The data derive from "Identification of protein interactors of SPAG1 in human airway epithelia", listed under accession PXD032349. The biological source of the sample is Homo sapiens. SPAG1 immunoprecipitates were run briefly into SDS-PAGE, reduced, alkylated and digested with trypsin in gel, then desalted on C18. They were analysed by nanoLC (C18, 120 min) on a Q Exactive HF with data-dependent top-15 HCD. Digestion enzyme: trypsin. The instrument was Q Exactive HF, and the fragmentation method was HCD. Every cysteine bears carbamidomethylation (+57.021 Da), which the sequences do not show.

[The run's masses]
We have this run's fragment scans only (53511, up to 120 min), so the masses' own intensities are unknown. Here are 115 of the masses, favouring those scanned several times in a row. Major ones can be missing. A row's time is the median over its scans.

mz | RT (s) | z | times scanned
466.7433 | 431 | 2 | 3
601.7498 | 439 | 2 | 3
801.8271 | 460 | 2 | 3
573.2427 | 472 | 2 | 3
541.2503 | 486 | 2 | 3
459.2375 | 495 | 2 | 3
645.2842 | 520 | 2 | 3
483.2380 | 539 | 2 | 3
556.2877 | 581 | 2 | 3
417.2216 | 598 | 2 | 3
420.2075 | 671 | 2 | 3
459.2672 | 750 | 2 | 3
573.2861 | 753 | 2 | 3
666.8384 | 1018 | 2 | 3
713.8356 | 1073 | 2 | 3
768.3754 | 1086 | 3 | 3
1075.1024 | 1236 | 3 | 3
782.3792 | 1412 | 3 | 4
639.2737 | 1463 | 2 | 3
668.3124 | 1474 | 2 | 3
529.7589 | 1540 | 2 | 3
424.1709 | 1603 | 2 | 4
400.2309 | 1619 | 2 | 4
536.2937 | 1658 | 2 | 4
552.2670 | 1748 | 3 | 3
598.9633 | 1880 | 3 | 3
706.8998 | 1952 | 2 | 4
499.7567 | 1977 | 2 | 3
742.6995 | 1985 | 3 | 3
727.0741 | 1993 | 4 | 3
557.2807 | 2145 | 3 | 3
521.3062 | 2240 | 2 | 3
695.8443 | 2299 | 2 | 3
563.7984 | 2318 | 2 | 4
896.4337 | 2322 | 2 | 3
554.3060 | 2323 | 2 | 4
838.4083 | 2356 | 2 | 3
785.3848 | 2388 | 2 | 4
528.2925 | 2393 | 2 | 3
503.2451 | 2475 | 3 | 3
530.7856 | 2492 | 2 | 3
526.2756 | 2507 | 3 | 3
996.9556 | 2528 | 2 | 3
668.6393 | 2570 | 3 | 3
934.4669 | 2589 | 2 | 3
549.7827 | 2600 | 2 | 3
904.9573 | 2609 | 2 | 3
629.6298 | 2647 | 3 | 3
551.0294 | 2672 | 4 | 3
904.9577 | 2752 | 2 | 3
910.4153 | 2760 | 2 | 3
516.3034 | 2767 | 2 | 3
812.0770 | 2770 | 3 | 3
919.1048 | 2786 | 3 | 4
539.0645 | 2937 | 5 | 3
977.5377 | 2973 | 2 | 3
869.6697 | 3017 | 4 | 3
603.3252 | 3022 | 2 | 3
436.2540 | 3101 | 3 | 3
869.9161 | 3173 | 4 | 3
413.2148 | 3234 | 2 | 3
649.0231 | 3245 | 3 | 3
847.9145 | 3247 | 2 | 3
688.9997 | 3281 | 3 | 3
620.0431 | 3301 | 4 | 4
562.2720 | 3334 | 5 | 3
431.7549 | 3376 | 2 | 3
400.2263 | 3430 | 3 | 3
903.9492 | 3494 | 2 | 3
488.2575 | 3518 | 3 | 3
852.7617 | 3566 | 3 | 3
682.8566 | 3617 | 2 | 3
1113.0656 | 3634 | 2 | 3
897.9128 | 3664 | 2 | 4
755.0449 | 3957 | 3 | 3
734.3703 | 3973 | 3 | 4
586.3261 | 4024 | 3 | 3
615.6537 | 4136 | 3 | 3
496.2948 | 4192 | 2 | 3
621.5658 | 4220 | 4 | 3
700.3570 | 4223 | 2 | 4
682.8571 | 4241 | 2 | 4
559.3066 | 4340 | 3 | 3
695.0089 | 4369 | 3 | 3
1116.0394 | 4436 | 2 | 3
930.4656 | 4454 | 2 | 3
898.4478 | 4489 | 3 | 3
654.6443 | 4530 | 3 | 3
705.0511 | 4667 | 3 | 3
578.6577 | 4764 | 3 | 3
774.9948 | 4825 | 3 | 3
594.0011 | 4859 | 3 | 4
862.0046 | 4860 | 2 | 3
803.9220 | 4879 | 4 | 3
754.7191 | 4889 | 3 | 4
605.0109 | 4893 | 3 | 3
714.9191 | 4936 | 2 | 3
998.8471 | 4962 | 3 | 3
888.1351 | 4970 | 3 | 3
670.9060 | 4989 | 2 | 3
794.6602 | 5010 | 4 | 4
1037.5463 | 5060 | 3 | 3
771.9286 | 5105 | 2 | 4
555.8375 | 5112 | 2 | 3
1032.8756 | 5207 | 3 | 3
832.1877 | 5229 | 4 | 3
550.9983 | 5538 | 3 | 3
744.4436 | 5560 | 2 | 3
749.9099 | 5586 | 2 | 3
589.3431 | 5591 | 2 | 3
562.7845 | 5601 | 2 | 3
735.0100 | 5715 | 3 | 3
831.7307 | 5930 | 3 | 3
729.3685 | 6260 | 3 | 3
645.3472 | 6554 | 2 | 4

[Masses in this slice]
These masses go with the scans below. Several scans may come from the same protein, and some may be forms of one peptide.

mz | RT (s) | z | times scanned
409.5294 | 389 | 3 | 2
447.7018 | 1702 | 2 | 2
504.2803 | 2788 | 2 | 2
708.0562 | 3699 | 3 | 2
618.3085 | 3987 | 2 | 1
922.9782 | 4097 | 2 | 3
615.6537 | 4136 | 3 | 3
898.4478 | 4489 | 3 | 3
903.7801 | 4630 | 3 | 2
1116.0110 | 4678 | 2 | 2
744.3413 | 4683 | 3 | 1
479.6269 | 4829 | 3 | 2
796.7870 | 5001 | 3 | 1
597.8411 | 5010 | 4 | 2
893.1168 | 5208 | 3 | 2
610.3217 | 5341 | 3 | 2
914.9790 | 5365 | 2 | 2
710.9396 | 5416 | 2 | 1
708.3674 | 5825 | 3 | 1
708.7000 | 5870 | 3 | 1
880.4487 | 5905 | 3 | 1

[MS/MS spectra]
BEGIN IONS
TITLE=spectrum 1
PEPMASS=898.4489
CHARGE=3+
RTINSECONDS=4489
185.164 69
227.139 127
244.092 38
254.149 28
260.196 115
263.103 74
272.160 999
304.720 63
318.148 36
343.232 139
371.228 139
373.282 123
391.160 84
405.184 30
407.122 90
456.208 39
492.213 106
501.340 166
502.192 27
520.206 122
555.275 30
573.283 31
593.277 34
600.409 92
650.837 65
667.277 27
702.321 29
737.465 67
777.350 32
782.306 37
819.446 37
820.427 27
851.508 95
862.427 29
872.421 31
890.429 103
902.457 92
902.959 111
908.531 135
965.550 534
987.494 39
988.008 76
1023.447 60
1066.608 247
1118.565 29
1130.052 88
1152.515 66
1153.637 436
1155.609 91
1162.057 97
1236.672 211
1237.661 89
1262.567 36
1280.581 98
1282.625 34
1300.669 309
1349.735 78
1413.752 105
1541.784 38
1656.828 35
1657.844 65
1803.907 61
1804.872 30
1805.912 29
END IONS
Matched peaks: [(244.092, "internal DQ"), (254.149, "b3-H2O+"), (260.196, "y2+"), (263.103, "internal FD"), (272.160, "b3+"), (318.148, "internal M(ox)GI"), (343.232, "a4+"), (371.228, "b4+"), (373.282, "y3+"), (391.160, "internal FDQ"), (407.122, "internal SDM(ox)G"), (501.340, "y4+"), (555.275, "b6-H2O+"), (573.283, "b6+"), (600.409, "y5+"), (650.837, "y13++"), (737.465, "y6+"), (777.350, "b8+"), (851.508, "y8+"), (862.427, "a9+"), (872.421, "b9-H2O+"), (890.429, "b9+"), (902.457, "y17++"), (902.959, "y17++ M+1"), (908.531, "y9+"), (965.550, "y10+"), (1066.608, "y11+"), (1130.052, "y22-CH4SO++"), (1152.515, "b11+"), (1153.637, "y12+"), (1162.057, "y22++"), (1236.672, "y13-CH4SO+"), (1262.567, "b12-H2O+"), (1280.581, "b12+"), (1300.669, "y13+"), (1413.752, "y14+"), (1656.828, "y16+"), (1657.844, "y16+ M+1"), (1803.907, "y17+")]
Call: TGLVSDM(ox)GIFDQIM(ox)STGGGGHVQLLK (confidence 0.99)
Source protein: Polyunsaturated fatty acid lipoxygenase ALOX15 (ALOX15, P16050)

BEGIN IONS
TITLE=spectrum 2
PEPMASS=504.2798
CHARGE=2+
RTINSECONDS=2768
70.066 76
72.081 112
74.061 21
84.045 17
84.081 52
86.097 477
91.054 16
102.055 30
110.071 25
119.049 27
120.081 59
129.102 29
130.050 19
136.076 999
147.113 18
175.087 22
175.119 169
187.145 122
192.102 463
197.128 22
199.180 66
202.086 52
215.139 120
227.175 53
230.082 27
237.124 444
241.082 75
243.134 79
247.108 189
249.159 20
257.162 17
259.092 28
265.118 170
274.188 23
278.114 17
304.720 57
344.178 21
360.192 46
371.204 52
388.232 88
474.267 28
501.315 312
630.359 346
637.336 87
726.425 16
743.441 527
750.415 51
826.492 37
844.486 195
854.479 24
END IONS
Matched peaks: [(72.081, "immonium V"), (74.061, "immonium T"), (84.045, "immonium E-H2O"), (86.097, "immonium L/I"), (102.055, "immonium E"), (136.076, "immonium Y"), (175.119, "y1+"), (187.145, "internal TL-CO"), (197.128, "internal TL-H2O"), (215.139, "internal TL"), (237.124, "a2+"), (243.134, "internal LE"), (247.108, "b2-H2O+"), (257.162, "y2-NH3+"), (265.118, "b2+"), (274.188, "y2+"), (360.192, "b3-H2O+"), (371.204, "y3-NH3+"), (388.232, "y3+"), (501.315, "y4+"), (630.359, "y5+"), (743.441, "y6+"), (844.486, "y7+")]
Call: YTLEINVR (confidence 0.99)
Source protein: Polyunsaturated fatty acid lipoxygenase ALOX15 (ALOX15, P16050)

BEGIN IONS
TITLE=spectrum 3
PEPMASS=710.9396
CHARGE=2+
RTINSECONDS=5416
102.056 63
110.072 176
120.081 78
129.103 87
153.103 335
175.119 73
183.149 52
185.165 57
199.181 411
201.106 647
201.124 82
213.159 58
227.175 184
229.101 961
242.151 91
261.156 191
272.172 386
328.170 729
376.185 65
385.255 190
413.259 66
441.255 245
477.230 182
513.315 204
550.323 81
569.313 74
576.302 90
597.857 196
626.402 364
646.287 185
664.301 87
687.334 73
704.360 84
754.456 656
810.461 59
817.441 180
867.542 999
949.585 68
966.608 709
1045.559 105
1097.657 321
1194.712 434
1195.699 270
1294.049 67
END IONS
Matched peaks: [(175.119, "y1+"), (185.165, "internal VI-CO"), (199.181, "a2+"), (201.106, "internal PM-CO"), (213.159, "internal VI"), (227.175, "b2+"), (229.101, "internal PM"), (242.151, "internal IQ"), (272.172, "y2+"), (328.170, "internal PMV"), (385.255, "y3+"), (441.255, "internal LPMV"), (513.315, "y4+"), (569.313, "internal PMVIQ"), (597.857, "y10++"), (626.402, "y5+"), (754.456, "y6+"), (867.542, "y7+"), (949.585, "y8-NH3+"), (966.608, "y8+"), (1097.657, "y9+"), (1194.712, "y10+")]
Call: LLPMVIQLQLPR (confidence 0.99)
Source protein: Polyunsaturated fatty acid lipoxygenase ALOX15 (ALOX15, P16050)
Further peaks fit a co-eluting peptide: QSM(ox)SLTPPLIEVLQVTDNK, charge 3, m/z 710.38; its peaks: y2+ 261.156, y3+ 376.185, y4+ 477.230, y5+ 576.302, b6+ 664.301, y6+ 704.360, y7+ 817.441, y9+ 1045.559

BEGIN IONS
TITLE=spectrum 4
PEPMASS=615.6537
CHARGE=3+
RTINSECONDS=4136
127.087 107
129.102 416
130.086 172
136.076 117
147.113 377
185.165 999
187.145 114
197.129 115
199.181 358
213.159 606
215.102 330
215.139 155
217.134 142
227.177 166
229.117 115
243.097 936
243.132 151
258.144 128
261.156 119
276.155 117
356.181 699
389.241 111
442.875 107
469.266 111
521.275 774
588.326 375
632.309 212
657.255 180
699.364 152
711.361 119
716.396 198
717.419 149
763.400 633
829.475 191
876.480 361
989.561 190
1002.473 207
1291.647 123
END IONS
Matched peaks: [(129.102, "y1-H2O+"), (130.086, "y1-NH3+"), (147.113, "y1+"), (185.165, "a2+"), (213.159, "b2+"), (258.144, "y2-H2O+"), (276.155, "y2+"), (389.241, "y3+"), (588.326, "y5+"), (657.255, "internal PPGM(ox)EE"), (699.364, "y6-NH3+"), (716.396, "y6+"), (829.475, "y7+")]
Call: LVFPPGM(ox)EELQAQLEK (confidence 0.90)
Source protein: Polyunsaturated fatty acid lipoxygenase ALOX15 (ALOX15, P16050)

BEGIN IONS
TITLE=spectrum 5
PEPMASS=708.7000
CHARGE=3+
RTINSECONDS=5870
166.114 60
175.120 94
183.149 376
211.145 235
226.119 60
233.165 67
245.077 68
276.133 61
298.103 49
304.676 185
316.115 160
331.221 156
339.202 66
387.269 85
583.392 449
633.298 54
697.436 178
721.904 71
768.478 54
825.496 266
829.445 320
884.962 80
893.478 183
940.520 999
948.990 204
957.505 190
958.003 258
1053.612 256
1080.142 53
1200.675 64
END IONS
Matched peaks: [(175.120, "y1+"), (245.077, "b2+"), (276.133, "internal QF"), (298.103, "b3-H2O+"), (316.115, "b3+"), (387.269, "y3+"), (583.392, "y5+"), (633.298, "b6+"), (697.436, "y6+"), (768.478, "y7+"), (825.496, "y8+"), (940.520, "y9+"), (1053.612, "y10+"), (1200.675, "y11+")]
Call: EDALFGYQFLN(deam)GANPVVLR (confidence 0.99)
Source protein: Polyunsaturated fatty acid lipoxygenase ALOX15 (ALOX15, P16050)

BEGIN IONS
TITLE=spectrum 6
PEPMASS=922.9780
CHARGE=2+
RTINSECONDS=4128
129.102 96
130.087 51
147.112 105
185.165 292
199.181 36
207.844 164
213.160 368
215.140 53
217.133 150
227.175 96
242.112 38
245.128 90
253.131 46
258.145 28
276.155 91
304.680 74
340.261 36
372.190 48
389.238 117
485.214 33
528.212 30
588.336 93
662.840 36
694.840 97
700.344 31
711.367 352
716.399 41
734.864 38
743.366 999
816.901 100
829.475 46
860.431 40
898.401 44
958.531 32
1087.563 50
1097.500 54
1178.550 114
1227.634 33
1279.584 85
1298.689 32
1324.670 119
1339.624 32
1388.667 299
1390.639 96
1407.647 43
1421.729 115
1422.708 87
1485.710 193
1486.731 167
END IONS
Same neutral mass as scan 4, at another charge and at about the same time. Shared peaks include that scan's b2+, y1+, y2+, y3+, y5+, y6+ and y7+.
Matched peaks: [(129.102, "y1-H2O+"), (130.087, "y1-NH3+"), (147.112, "y1+"), (185.165, "a2+"), (213.160, "b2+"), (217.133, "internal FP-CO"), (245.128, "internal FP"), (258.145, "y2-H2O+"), (276.155, "y2+"), (389.238, "y3+"), (528.212, "internal PPGM(ox)E"), (588.336, "y5+"), (662.840, "y12-CH4SO++"), (694.840, "y12++"), (711.367, "y13-CH4SO++"), (716.399, "y6+"), (734.864, "y13-NH3++"), (743.366, "y13++"), (816.901, "y14++"), (829.475, "y7+"), (958.531, "y8+"), (1087.563, "y9+"), (1324.670, "y12-CH4SO+"), (1388.667, "y12+"), (1421.729, "y13-CH4SO+"), (1485.710, "y13+")]
Call: LVFPPGM(ox)EELQAQLEK (confidence 0.99)
Source protein: Polyunsaturated fatty acid lipoxygenase ALOX15 (ALOX15, P16050)

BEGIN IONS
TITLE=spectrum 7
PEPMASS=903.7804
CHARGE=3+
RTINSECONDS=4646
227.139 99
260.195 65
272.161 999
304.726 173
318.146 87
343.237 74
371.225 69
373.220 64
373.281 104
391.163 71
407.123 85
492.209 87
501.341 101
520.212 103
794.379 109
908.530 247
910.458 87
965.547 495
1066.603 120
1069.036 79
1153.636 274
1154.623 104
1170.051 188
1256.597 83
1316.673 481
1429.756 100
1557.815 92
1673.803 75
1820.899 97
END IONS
Relative to scan 1, this peptide measures about 15.99 Da heavier. Recurring here: scan 1's b4+, y2+, y3+, y4+, y9+, y10+, y11+ and y12+. Shifted by that mass, divided by the ion's charge: that scan's y13+ to 1316.673, y14+ to 1429.756, y17++ to 910.458, y22++ to 1170.051.
Matched peaks: [(260.195, "y2+"), (272.161, "b3+"), (318.146, "internal M(ox)GI"), (343.237, "a4+"), (371.225, "b4+"), (373.281, "y3+"), (391.163, "internal FDQ"), (407.123, "internal SDM(ox)G"), (501.341, "y4+"), (520.212, "internal DQIM(diox)"), (908.530, "y9+"), (910.458, "y17++"), (965.547, "y10+"), (1066.603, "y11+"), (1069.036, "y20++"), (1153.636, "y12+"), (1170.051, "y22++"), (1316.673, "y13+"), (1429.756, "y14+"), (1557.815, "y15+")]
Call: TGLVSDM(ox)GIFDQIM(diox)STGGGGHVQLLK (confidence 0.85)
Source protein: Polyunsaturated fatty acid lipoxygenase ALOX15 (ALOX15, P16050)

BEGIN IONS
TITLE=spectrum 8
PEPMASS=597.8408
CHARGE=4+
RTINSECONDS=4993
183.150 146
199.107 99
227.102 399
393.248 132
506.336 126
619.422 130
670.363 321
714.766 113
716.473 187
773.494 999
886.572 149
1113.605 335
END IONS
Matched peaks: [(199.107, "internal PE-CO"), (227.102, "internal PE"), (393.248, "y3+"), (506.336, "y4+"), (619.422, "y5+"), (670.363, "b12++"), (716.473, "y6+"), (773.494, "y7+"), (886.572, "y8+"), (1113.605, "b10+")]
Call: GKETELKVEVPEYLGPLLFVK (confidence 0.90)
Source protein: Polyunsaturated fatty acid lipoxygenase ALOX15 (ALOX15, P16050)

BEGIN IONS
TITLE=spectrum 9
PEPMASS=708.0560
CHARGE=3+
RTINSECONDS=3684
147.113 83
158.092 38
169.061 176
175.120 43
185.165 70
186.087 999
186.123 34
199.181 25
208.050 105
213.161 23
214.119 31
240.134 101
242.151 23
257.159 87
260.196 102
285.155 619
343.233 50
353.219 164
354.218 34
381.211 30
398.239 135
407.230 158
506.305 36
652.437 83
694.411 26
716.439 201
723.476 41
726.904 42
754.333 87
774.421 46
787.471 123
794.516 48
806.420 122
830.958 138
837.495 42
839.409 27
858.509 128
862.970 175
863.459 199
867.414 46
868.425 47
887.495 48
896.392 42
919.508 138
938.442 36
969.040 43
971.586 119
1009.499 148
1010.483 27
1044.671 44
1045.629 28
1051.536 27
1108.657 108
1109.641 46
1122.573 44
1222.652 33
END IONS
Matched peaks: [(147.113, "y1+"), (158.092, "a2+"), (169.061, "b2-NH3+"), (185.165, "internal VI-CO"), (186.087, "b2+"), (186.123, "internal NV-CO"), (213.161, "internal VI"), (214.119, "internal NV"), (240.134, "internal AAP"), (257.159, "a3+"), (260.196, "y2+"), (285.155, "b3+"), (343.233, "y3-CH4SO+"), (353.219, "internal LAAP"), (381.211, "b4-NH3+"), (398.239, "b4+"), (407.230, "y3+"), (506.305, "y4+"), (652.437, "y6-CH4SO+"), (716.439, "y6+"), (723.476, "y7-CH4SO+"), (774.421, "y14-CH4SO++"), (787.471, "y7+"), (794.516, "y8-CH4SO+"), (806.420, "y14++"), (830.958, "y15-CH4SO++"), (858.509, "y8+"), (862.970, "y15++"), (868.425, "b8-H2O+"), (919.508, "y16++"), (969.040, "y17++"), (971.586, "y9+"), (1108.657, "y10+")]
Call: ANVILCSQQHLAAPLVM(ox)LK (confidence 0.99)
Source protein: Polyunsaturated fatty acid lipoxygenase ALOX15 (ALOX15, P16050)

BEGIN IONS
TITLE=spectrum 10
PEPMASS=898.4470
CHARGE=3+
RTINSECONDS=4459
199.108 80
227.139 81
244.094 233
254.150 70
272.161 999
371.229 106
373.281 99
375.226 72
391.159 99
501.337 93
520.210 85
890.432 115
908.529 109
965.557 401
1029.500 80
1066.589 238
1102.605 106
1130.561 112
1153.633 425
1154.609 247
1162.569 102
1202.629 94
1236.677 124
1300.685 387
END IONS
The same precursor as scan 1. Shared peaks include scan 1's b9+, y3+, y4+, y9+, y10+, y11+, y12+ and y13+.
Matched peaks: [(244.094, "internal DQ"), (254.150, "b3-H2O+"), (272.161, "b3+"), (371.229, "b4+"), (373.281, "y3+"), (391.159, "internal FDQ"), (501.337, "y4+"), (890.432, "b9+"), (908.529, "y9+"), (965.557, "y10+"), (1066.589, "y11+"), (1153.633, "y12+"), (1236.677, "y13-CH4SO+"), (1300.685, "y13+")]
Call: TGLVSDM(ox)GIFDQIM(ox)STGGGGHVQLLK (confidence 0.90)
Source protein: Polyunsaturated fatty acid lipoxygenase ALOX15 (ALOX15, P16050)

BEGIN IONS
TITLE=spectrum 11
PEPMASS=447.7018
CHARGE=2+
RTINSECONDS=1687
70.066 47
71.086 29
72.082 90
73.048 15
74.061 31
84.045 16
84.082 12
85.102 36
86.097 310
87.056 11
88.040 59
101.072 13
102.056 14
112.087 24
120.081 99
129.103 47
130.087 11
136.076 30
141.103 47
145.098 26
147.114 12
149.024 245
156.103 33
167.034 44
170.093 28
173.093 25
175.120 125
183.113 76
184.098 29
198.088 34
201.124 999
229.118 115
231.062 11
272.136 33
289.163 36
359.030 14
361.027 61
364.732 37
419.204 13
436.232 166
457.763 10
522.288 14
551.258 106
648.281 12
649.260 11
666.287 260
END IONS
Matched peaks: [(86.097, "immonium L/I"), (87.056, "immonium N"), (88.040, "a1+"), (112.087, "immonium R-NH3"), (120.081, "immonium F"), (175.120, "y1+"), (201.124, "a2+"), (229.118, "b2+"), (231.062, "internal DD"), (272.136, "y2-NH3+"), (289.163, "y2+"), (419.204, "y3-NH3+"), (436.232, "y3+"), (551.258, "y4+"), (648.281, "y5-H2O+"), (649.260, "y5-NH3+"), (666.287, "y5+")]
Call: DLDDFNR (confidence 0.99)
Source protein: Polyunsaturated fatty acid lipoxygenase ALOX15 (ALOX15, P16050)

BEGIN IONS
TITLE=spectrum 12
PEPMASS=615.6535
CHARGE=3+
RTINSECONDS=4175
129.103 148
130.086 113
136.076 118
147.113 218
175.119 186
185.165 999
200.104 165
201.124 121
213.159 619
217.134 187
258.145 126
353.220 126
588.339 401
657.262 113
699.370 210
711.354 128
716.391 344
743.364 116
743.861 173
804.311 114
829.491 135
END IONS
The same precursor as scan 4. Shared peaks include that scan's b2+, y1+, y5+, y6+ and y7+.
Matched peaks: [(129.103, "y1-H2O+"), (130.086, "y1-NH3+"), (147.113, "y1+"), (185.165, "a2+"), (200.104, "internal QA"), (213.159, "b2+"), (258.145, "y2-H2O+"), (588.339, "y5+"), (699.370, "y6-NH3+"), (716.391, "y6+"), (743.364, "y13++"), (743.861, "y13++ M+1"), (829.491, "y7+")]
Call: LVFPPGM(ox)EELQAQLEK (confidence 0.90)
Source protein: Polyunsaturated fatty acid lipoxygenase ALOX15 (ALOX15, P16050)

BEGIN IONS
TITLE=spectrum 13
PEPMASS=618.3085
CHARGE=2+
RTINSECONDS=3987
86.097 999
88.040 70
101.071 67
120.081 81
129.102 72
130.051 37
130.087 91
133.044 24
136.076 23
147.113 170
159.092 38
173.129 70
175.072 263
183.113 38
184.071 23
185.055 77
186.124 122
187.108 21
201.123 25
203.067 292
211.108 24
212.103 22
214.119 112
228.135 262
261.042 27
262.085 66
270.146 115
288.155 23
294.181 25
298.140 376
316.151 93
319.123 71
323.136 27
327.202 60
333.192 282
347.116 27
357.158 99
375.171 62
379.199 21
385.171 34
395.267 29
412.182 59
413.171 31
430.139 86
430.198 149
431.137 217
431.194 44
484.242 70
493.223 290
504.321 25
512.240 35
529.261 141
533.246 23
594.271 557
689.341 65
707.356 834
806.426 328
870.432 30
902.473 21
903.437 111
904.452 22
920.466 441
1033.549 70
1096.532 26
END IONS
Matched peaks: [(86.097, "immonium L/I"), (88.040, "a1+"), (129.102, "y1-H2O+"), (130.087, "y1-NH3+"), (133.044, "immonium C(cam)"), (147.113, "y1+"), (159.092, "immonium W"), (173.129, "internal SL-CO"), (175.072, "a2+"), (183.113, "internal SL-H2O"), (185.055, "b2-H2O+"), (186.124, "internal NV-CO"), (201.123, "internal SL"), (203.067, "b2+"), (214.119, "internal NV"), (228.135, "internal LN"), (262.085, "internal TC"), (288.155, "a3+"), (298.140, "b3-H2O+"), (316.151, "b3+"), (319.123, "internal CW-CO"), (327.202, "internal LNV"), (333.192, "y2+"), (347.116, "internal CW"), (357.158, "internal LTC-H2O"), (375.171, "internal LTC"), (412.182, "b4-H2O+"), (413.171, "b4-NH3+"), (430.198, "b4+"), (493.223, "y3+"), (512.240, "b5-NH3+"), (529.261, "b5+"), (594.271, "y4+"), (689.341, "y5-H2O+"), (707.356, "y5+"), (806.426, "y6+"), (920.466, "y7+"), (1033.549, "y8+")]
Call: DSLNVLTCWK (confidence 0.99)
Source protein: Polyunsaturated fatty acid lipoxygenase ALOX15 (ALOX15, P16050)

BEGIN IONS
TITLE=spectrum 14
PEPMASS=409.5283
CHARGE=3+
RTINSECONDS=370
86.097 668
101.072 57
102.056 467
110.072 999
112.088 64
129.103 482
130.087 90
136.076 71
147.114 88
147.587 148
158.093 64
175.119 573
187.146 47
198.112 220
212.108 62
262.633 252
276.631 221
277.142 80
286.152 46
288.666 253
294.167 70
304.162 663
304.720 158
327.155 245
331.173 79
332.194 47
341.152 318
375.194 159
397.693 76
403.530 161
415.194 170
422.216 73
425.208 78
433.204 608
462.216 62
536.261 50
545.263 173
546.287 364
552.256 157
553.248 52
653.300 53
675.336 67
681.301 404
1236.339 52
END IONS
Matched peaks: [(86.097, "immonium L/I"), (102.056, "immonium E"), (110.072, "immonium H"), (112.088, "immonium R-NH3"), (147.587, "b2++"), (158.093, "y1-NH3+"), (175.119, "y1+"), (212.108, "b3++"), (276.631, "b4++"), (277.142, "b2-NH3+"), (286.152, "y2-H2O+"), (294.167, "b2+"), (304.162, "y2+"), (341.152, "b5++"), (397.693, "b6++"), (403.530, "precursor-H2O+++"), (415.194, "y3-H2O+"), (433.204, "y3+"), (462.216, "b7++"), (536.261, "y8-H2O++"), (545.263, "y8++"), (546.287, "y4+"), (552.256, "b4+"), (653.300, "a5+"), (675.336, "y5+"), (681.301, "b5+")]
Call: HREEELEER (confidence 0.90)
Source protein: Polyunsaturated fatty acid lipoxygenase ALOX15 (ALOX15, P16050)

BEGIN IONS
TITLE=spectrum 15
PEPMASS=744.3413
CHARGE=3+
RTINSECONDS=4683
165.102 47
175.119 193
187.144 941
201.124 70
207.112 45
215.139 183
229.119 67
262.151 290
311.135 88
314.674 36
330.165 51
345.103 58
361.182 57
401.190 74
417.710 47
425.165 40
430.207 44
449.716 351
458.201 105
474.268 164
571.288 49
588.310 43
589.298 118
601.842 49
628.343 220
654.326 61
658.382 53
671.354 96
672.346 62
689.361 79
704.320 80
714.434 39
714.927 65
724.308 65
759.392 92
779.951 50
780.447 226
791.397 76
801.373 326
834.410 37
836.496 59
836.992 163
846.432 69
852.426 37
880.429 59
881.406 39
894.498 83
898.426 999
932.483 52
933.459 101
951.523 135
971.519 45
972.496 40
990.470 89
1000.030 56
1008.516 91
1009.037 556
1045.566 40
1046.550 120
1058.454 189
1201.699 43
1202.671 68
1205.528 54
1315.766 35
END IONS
Matched peaks: [(175.119, "y1+"), (187.144, "internal LT-CO"), (201.124, "internal DL-CO"), (215.139, "internal LT"), (229.119, "internal DL"), (311.135, "b4-NH3+"), (361.182, "y3+"), (401.190, "y7++"), (425.165, "internal PPDD"), (449.716, "y8++"), (458.201, "b5-NH3+"), (474.268, "y4+"), (571.288, "b6-NH3+"), (588.310, "b6+"), (589.298, "y5+"), (671.354, "b7-H2O+"), (689.361, "b7+"), (704.320, "y6+"), (801.373, "y7+"), (834.410, "b8-H2O+"), (852.426, "b8+"), (881.406, "y8-NH3+"), (898.426, "y8+"), (1058.454, "y9+"), (1205.528, "y10+")]
Call: QAGAFLTYSSFCPPDDLADR (confidence 0.99)
Source protein: Polyunsaturated fatty acid lipoxygenase ALOX15 (ALOX15, P16050)

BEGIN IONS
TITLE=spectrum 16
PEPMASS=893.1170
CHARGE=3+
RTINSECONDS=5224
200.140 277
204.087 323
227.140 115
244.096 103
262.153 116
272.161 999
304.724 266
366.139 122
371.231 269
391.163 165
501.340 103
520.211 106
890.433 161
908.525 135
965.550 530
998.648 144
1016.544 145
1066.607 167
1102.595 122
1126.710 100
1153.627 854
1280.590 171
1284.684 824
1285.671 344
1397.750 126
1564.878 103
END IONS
Relative to scan 10, this peptide measures about 15.99 Da lighter. Recurring here: that scan's b3+, b4+, b9+, y4+, y9+, y10+, y11+ and y12+. Moved by the same mass: scan 10's y13+ to 1284.684.
Matched peaks: [(272.161, "b3+"), (371.231, "b4+"), (391.163, "internal FDQ"), (501.340, "y4+"), (890.433, "b9+"), (908.525, "y9+"), (965.550, "y10+"), (1066.607, "y11+"), (1153.627, "y12+"), (1280.590, "b12+"), (1284.684, "y13+"), (1397.750, "y14+")]
Call: TGLVSDM(ox)GIFDQIMSTGGGGHVQLLK (confidence 0.90)
Source protein: Polyunsaturated fatty acid lipoxygenase ALOX15 (ALOX15, P16050)

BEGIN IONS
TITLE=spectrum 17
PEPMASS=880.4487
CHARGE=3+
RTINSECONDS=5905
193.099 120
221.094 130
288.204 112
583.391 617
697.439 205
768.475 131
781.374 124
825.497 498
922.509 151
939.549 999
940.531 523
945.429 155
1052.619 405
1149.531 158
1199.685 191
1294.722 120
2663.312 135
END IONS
Relative to scan 5, this peptide measures about 515.25 Da heavier. The peaks in common include scan 5's y5+, y6+, y7+ and y8+.
Matched peaks: [(193.099, "internal GY-CO"), (221.094, "internal GY"), (288.204, "y2+"), (583.391, "y5+"), (697.439, "y6+"), (768.475, "y7+"), (825.497, "y8+"), (922.509, "y9-NH3+"), (939.549, "y9+"), (945.429, "b8+"), (1052.619, "y10+"), (1149.531, "b10+"), (1199.685, "y11+")]
Call: DSWKEDALFGYQFLNGANPVVLR (confidence 0.90)
Source protein: Polyunsaturated fatty acid lipoxygenase ALOX15 (ALOX15, P16050)

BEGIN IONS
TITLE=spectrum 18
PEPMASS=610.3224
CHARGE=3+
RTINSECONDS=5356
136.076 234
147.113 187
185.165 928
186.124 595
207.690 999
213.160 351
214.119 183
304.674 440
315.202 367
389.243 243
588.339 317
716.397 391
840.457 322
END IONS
Against scan 12, this peptide measures about 15.99 Da lighter. Shared peaks include that scan's b2+, y1+, y5+ and y6+.
Matched peaks: [(147.113, "y1+"), (185.165, "a2+"), (213.160, "b2+"), (389.243, "y3+"), (588.339, "y5+"), (716.397, "y6+")]
Call: LVFPPGMEELQAQLEK (confidence 0.90)
Source protein: Polyunsaturated fatty acid lipoxygenase ALOX15 (ALOX15, P16050)

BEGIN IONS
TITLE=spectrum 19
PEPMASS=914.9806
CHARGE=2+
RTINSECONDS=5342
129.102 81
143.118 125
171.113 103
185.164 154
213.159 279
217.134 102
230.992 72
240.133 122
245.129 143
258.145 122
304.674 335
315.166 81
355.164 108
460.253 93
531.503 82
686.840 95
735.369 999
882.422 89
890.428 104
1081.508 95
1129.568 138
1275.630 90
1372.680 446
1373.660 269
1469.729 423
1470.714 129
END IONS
Relative to scan 6, this peptide measures about 15.99 Da lighter. The peaks in common include that scan's b2+. Shifted by that mass, divided by the ion's charge: scan 6's y12+ to 1372.680, y12++ to 686.840, y13+ to 1469.729, y13++ to 735.369.
Matched peaks: [(129.102, "y1-H2O+"), (185.164, "a2+"), (213.159, "b2+"), (217.134, "internal FP-CO"), (245.129, "internal FP"), (258.145, "y2-H2O+"), (686.840, "y12++"), (735.369, "y13++"), (1275.630, "y11+"), (1372.680, "y12+"), (1469.729, "y13+")]
Call: LVFPPGMEELQAQLEK (confidence 0.90)
Source protein: Polyunsaturated fatty acid lipoxygenase ALOX15 (ALOX15, P16050)

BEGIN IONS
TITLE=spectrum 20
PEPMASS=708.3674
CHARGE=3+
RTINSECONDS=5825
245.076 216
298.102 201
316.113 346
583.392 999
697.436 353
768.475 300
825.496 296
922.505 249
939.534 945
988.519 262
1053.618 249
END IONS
Against scan 5, this peptide measures about 1.00 Da lighter. Recurring here: that scan's b2+, b3+, y5+, y6+, y7+ and y8+. Moved by the same mass: scan 5's y9+ to 939.534.
Matched peaks: [(245.076, "b2+"), (298.102, "b3-H2O+"), (316.113, "b3+"), (583.392, "y5+"), (697.436, "y6+"), (768.475, "y7+"), (825.496, "y8+"), (922.505, "y9-NH3+"), (939.534, "y9+"), (988.519, "y18-H2O++")]
Call: EDALFGYQFLNGANPVVLR (confidence 0.90)
Source protein: Polyunsaturated fatty acid lipoxygenase ALOX15 (ALOX15, P16050)

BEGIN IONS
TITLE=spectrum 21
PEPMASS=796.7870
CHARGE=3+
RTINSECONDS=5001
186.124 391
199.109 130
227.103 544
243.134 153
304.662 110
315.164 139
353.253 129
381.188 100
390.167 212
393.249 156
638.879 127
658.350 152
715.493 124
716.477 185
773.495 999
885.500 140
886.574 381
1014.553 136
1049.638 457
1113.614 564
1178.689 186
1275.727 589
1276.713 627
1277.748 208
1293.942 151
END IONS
The same neutral mass as scan 8, in a different charge state and at about the same time. Shared peaks include scan 8's b10+, y3+, y6+, y7+ and y8+.
Matched peaks: [(186.124, "b2+"), (199.109, "internal PE-CO"), (227.103, "internal PE"), (243.134, "internal EL"), (315.164, "b3+"), (390.167, "internal PEY"), (393.249, "y3+"), (658.350, "b6+"), (716.477, "y6+"), (773.495, "y7+"), (885.500, "b8+"), (886.574, "y8+"), (1014.553, "b9+"), (1049.638, "y9+"), (1113.614, "b10+"), (1178.689, "y10+"), (1275.727, "y11+")]
Call: GKETELKVEVPEYLGPLLFVK (confidence 0.99)
Source protein: Polyunsaturated fatty acid lipoxygenase ALOX15 (ALOX15, P16050)

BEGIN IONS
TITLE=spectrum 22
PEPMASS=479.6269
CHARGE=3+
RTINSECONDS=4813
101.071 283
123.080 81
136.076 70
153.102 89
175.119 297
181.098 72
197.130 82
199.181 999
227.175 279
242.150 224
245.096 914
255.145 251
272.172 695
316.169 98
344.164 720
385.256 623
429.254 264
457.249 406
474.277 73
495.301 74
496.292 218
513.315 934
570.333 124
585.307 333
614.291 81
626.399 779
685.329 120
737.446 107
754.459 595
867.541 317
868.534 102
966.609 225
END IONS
Relative to scan 3, this peptide measures about 15.99 Da heavier. Recurring here: scan 3's y1+, y2+, y3+, y4+, y5+, y6+, y7+ and y8+.
Matched peaks: [(101.071, "immonium Q"), (175.119, "y1+"), (199.181, "a2+"), (227.175, "b2+"), (242.150, "internal IQ"), (245.096, "internal PM(ox)"), (255.145, "y2-NH3+"), (272.172, "y2+"), (344.164, "internal PM(ox)V"), (385.256, "y3+"), (457.249, "internal LPM(ox)V"), (495.301, "y4-H2O+"), (496.292, "y4-NH3+"), (513.315, "y4+"), (570.333, "b5+"), (585.307, "internal PM(ox)VIQ"), (626.399, "y5+"), (754.459, "y6+"), (867.541, "y7+"), (966.609, "y8+")]
Call: LLPM(ox)VIQLQLPR (confidence 0.99)
Source protein: Polyunsaturated fatty acid lipoxygenase ALOX15 (ALOX15, P16050)

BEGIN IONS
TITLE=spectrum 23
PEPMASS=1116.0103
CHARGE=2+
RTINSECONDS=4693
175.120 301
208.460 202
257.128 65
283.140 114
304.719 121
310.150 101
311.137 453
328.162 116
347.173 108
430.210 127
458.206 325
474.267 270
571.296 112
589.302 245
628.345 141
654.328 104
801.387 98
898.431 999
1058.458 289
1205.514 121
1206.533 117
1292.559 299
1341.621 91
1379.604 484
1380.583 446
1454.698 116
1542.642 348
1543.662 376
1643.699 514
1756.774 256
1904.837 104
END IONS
The same neutral mass as scan 15, at another charge and at about the same time. Shared peaks include scan 15's y1+, y4+, y5+, y7+, y8+, y9+ and y10+.
Matched peaks: [(175.120, "y1+"), (257.128, "b3+"), (310.150, "b4-H2O+"), (311.137, "b4-NH3+"), (328.162, "b4+"), (347.173, "internal AGAF"), (458.206, "b5-NH3+"), (474.267, "y4+"), (571.296, "b6-NH3+"), (589.302, "y5+"), (801.387, "y7+"), (898.431, "y8+"), (1058.458, "y9+"), (1205.514, "y10+"), (1292.559, "y11+"), (1379.604, "y12+"), (1542.642, "y13+"), (1643.699, "y14+"), (1756.774, "y15+")]
Call: QAGAFLTYSSFCPPDDLADR (confidence 0.99)
Source protein: Polyunsaturated fatty acid lipoxygenase ALOX15 (ALOX15, P16050)

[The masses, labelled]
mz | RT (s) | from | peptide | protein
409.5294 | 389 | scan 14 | HREEELEER | ALOX15
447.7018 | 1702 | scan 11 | DLDDFNR | ALOX15
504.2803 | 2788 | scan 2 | YTLEINVR | ALOX15
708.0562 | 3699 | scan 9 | ANVILCSQQHLAAPLVM(ox)LK | ALOX15
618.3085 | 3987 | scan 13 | DSLNVLTCWK | ALOX15
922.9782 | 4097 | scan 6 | LVFPPGM(ox)EELQAQLEK | ALOX15
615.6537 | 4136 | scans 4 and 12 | LVFPPGM(ox)EELQAQLEK | ALOX15
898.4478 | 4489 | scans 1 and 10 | TGLVSDM(ox)GIFDQIM(ox)STGGGGHVQLLK | ALOX15
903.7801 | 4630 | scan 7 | TGLVSDM(ox)GIFDQIM(diox)STGGGGHVQLLK | ALOX15
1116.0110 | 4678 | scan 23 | QAGAFLTYSSFCPPDDLADR | ALOX15
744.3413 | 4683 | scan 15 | QAGAFLTYSSFCPPDDLADR | ALOX15
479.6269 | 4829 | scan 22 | LLPM(ox)VIQLQLPR | ALOX15
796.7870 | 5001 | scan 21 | GKETELKVEVPEYLGPLLFVK | ALOX15
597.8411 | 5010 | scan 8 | GKETELKVEVPEYLGPLLFVK | ALOX15
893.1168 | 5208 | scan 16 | TGLVSDM(ox)GIFDQIMSTGGGGHVQLLK | ALOX15
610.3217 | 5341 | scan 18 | LVFPPGMEELQAQLEK | ALOX15
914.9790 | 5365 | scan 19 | LVFPPGMEELQAQLEK | ALOX15
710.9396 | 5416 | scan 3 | LLPMVIQLQLPR | ALOX15
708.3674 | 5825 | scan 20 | EDALFGYQFLNGANPVVLR | ALOX15
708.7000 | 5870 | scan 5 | EDALFGYQFLN(deam)GANPVVLR | ALOX15
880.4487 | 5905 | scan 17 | DSWKEDALFGYQFLNGANPVVLR | ALOX15

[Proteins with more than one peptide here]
- Scans 1, 2, 3, 4, 5, 6, 7, 8, 9, 10, 11, 12, 13, 14, 15, 16, 17, 18, 19, 20, 21, 22 and 23: 12 peptides of Polyunsaturated fatty acid lipoxygenase ALOX15 (ALOX15, P16050). These scans cover residues 44-64, 127-135, 189-205, 220-242, 251-266, 286-304, 311-322, 395-402 and 405-450 of its 662 residues.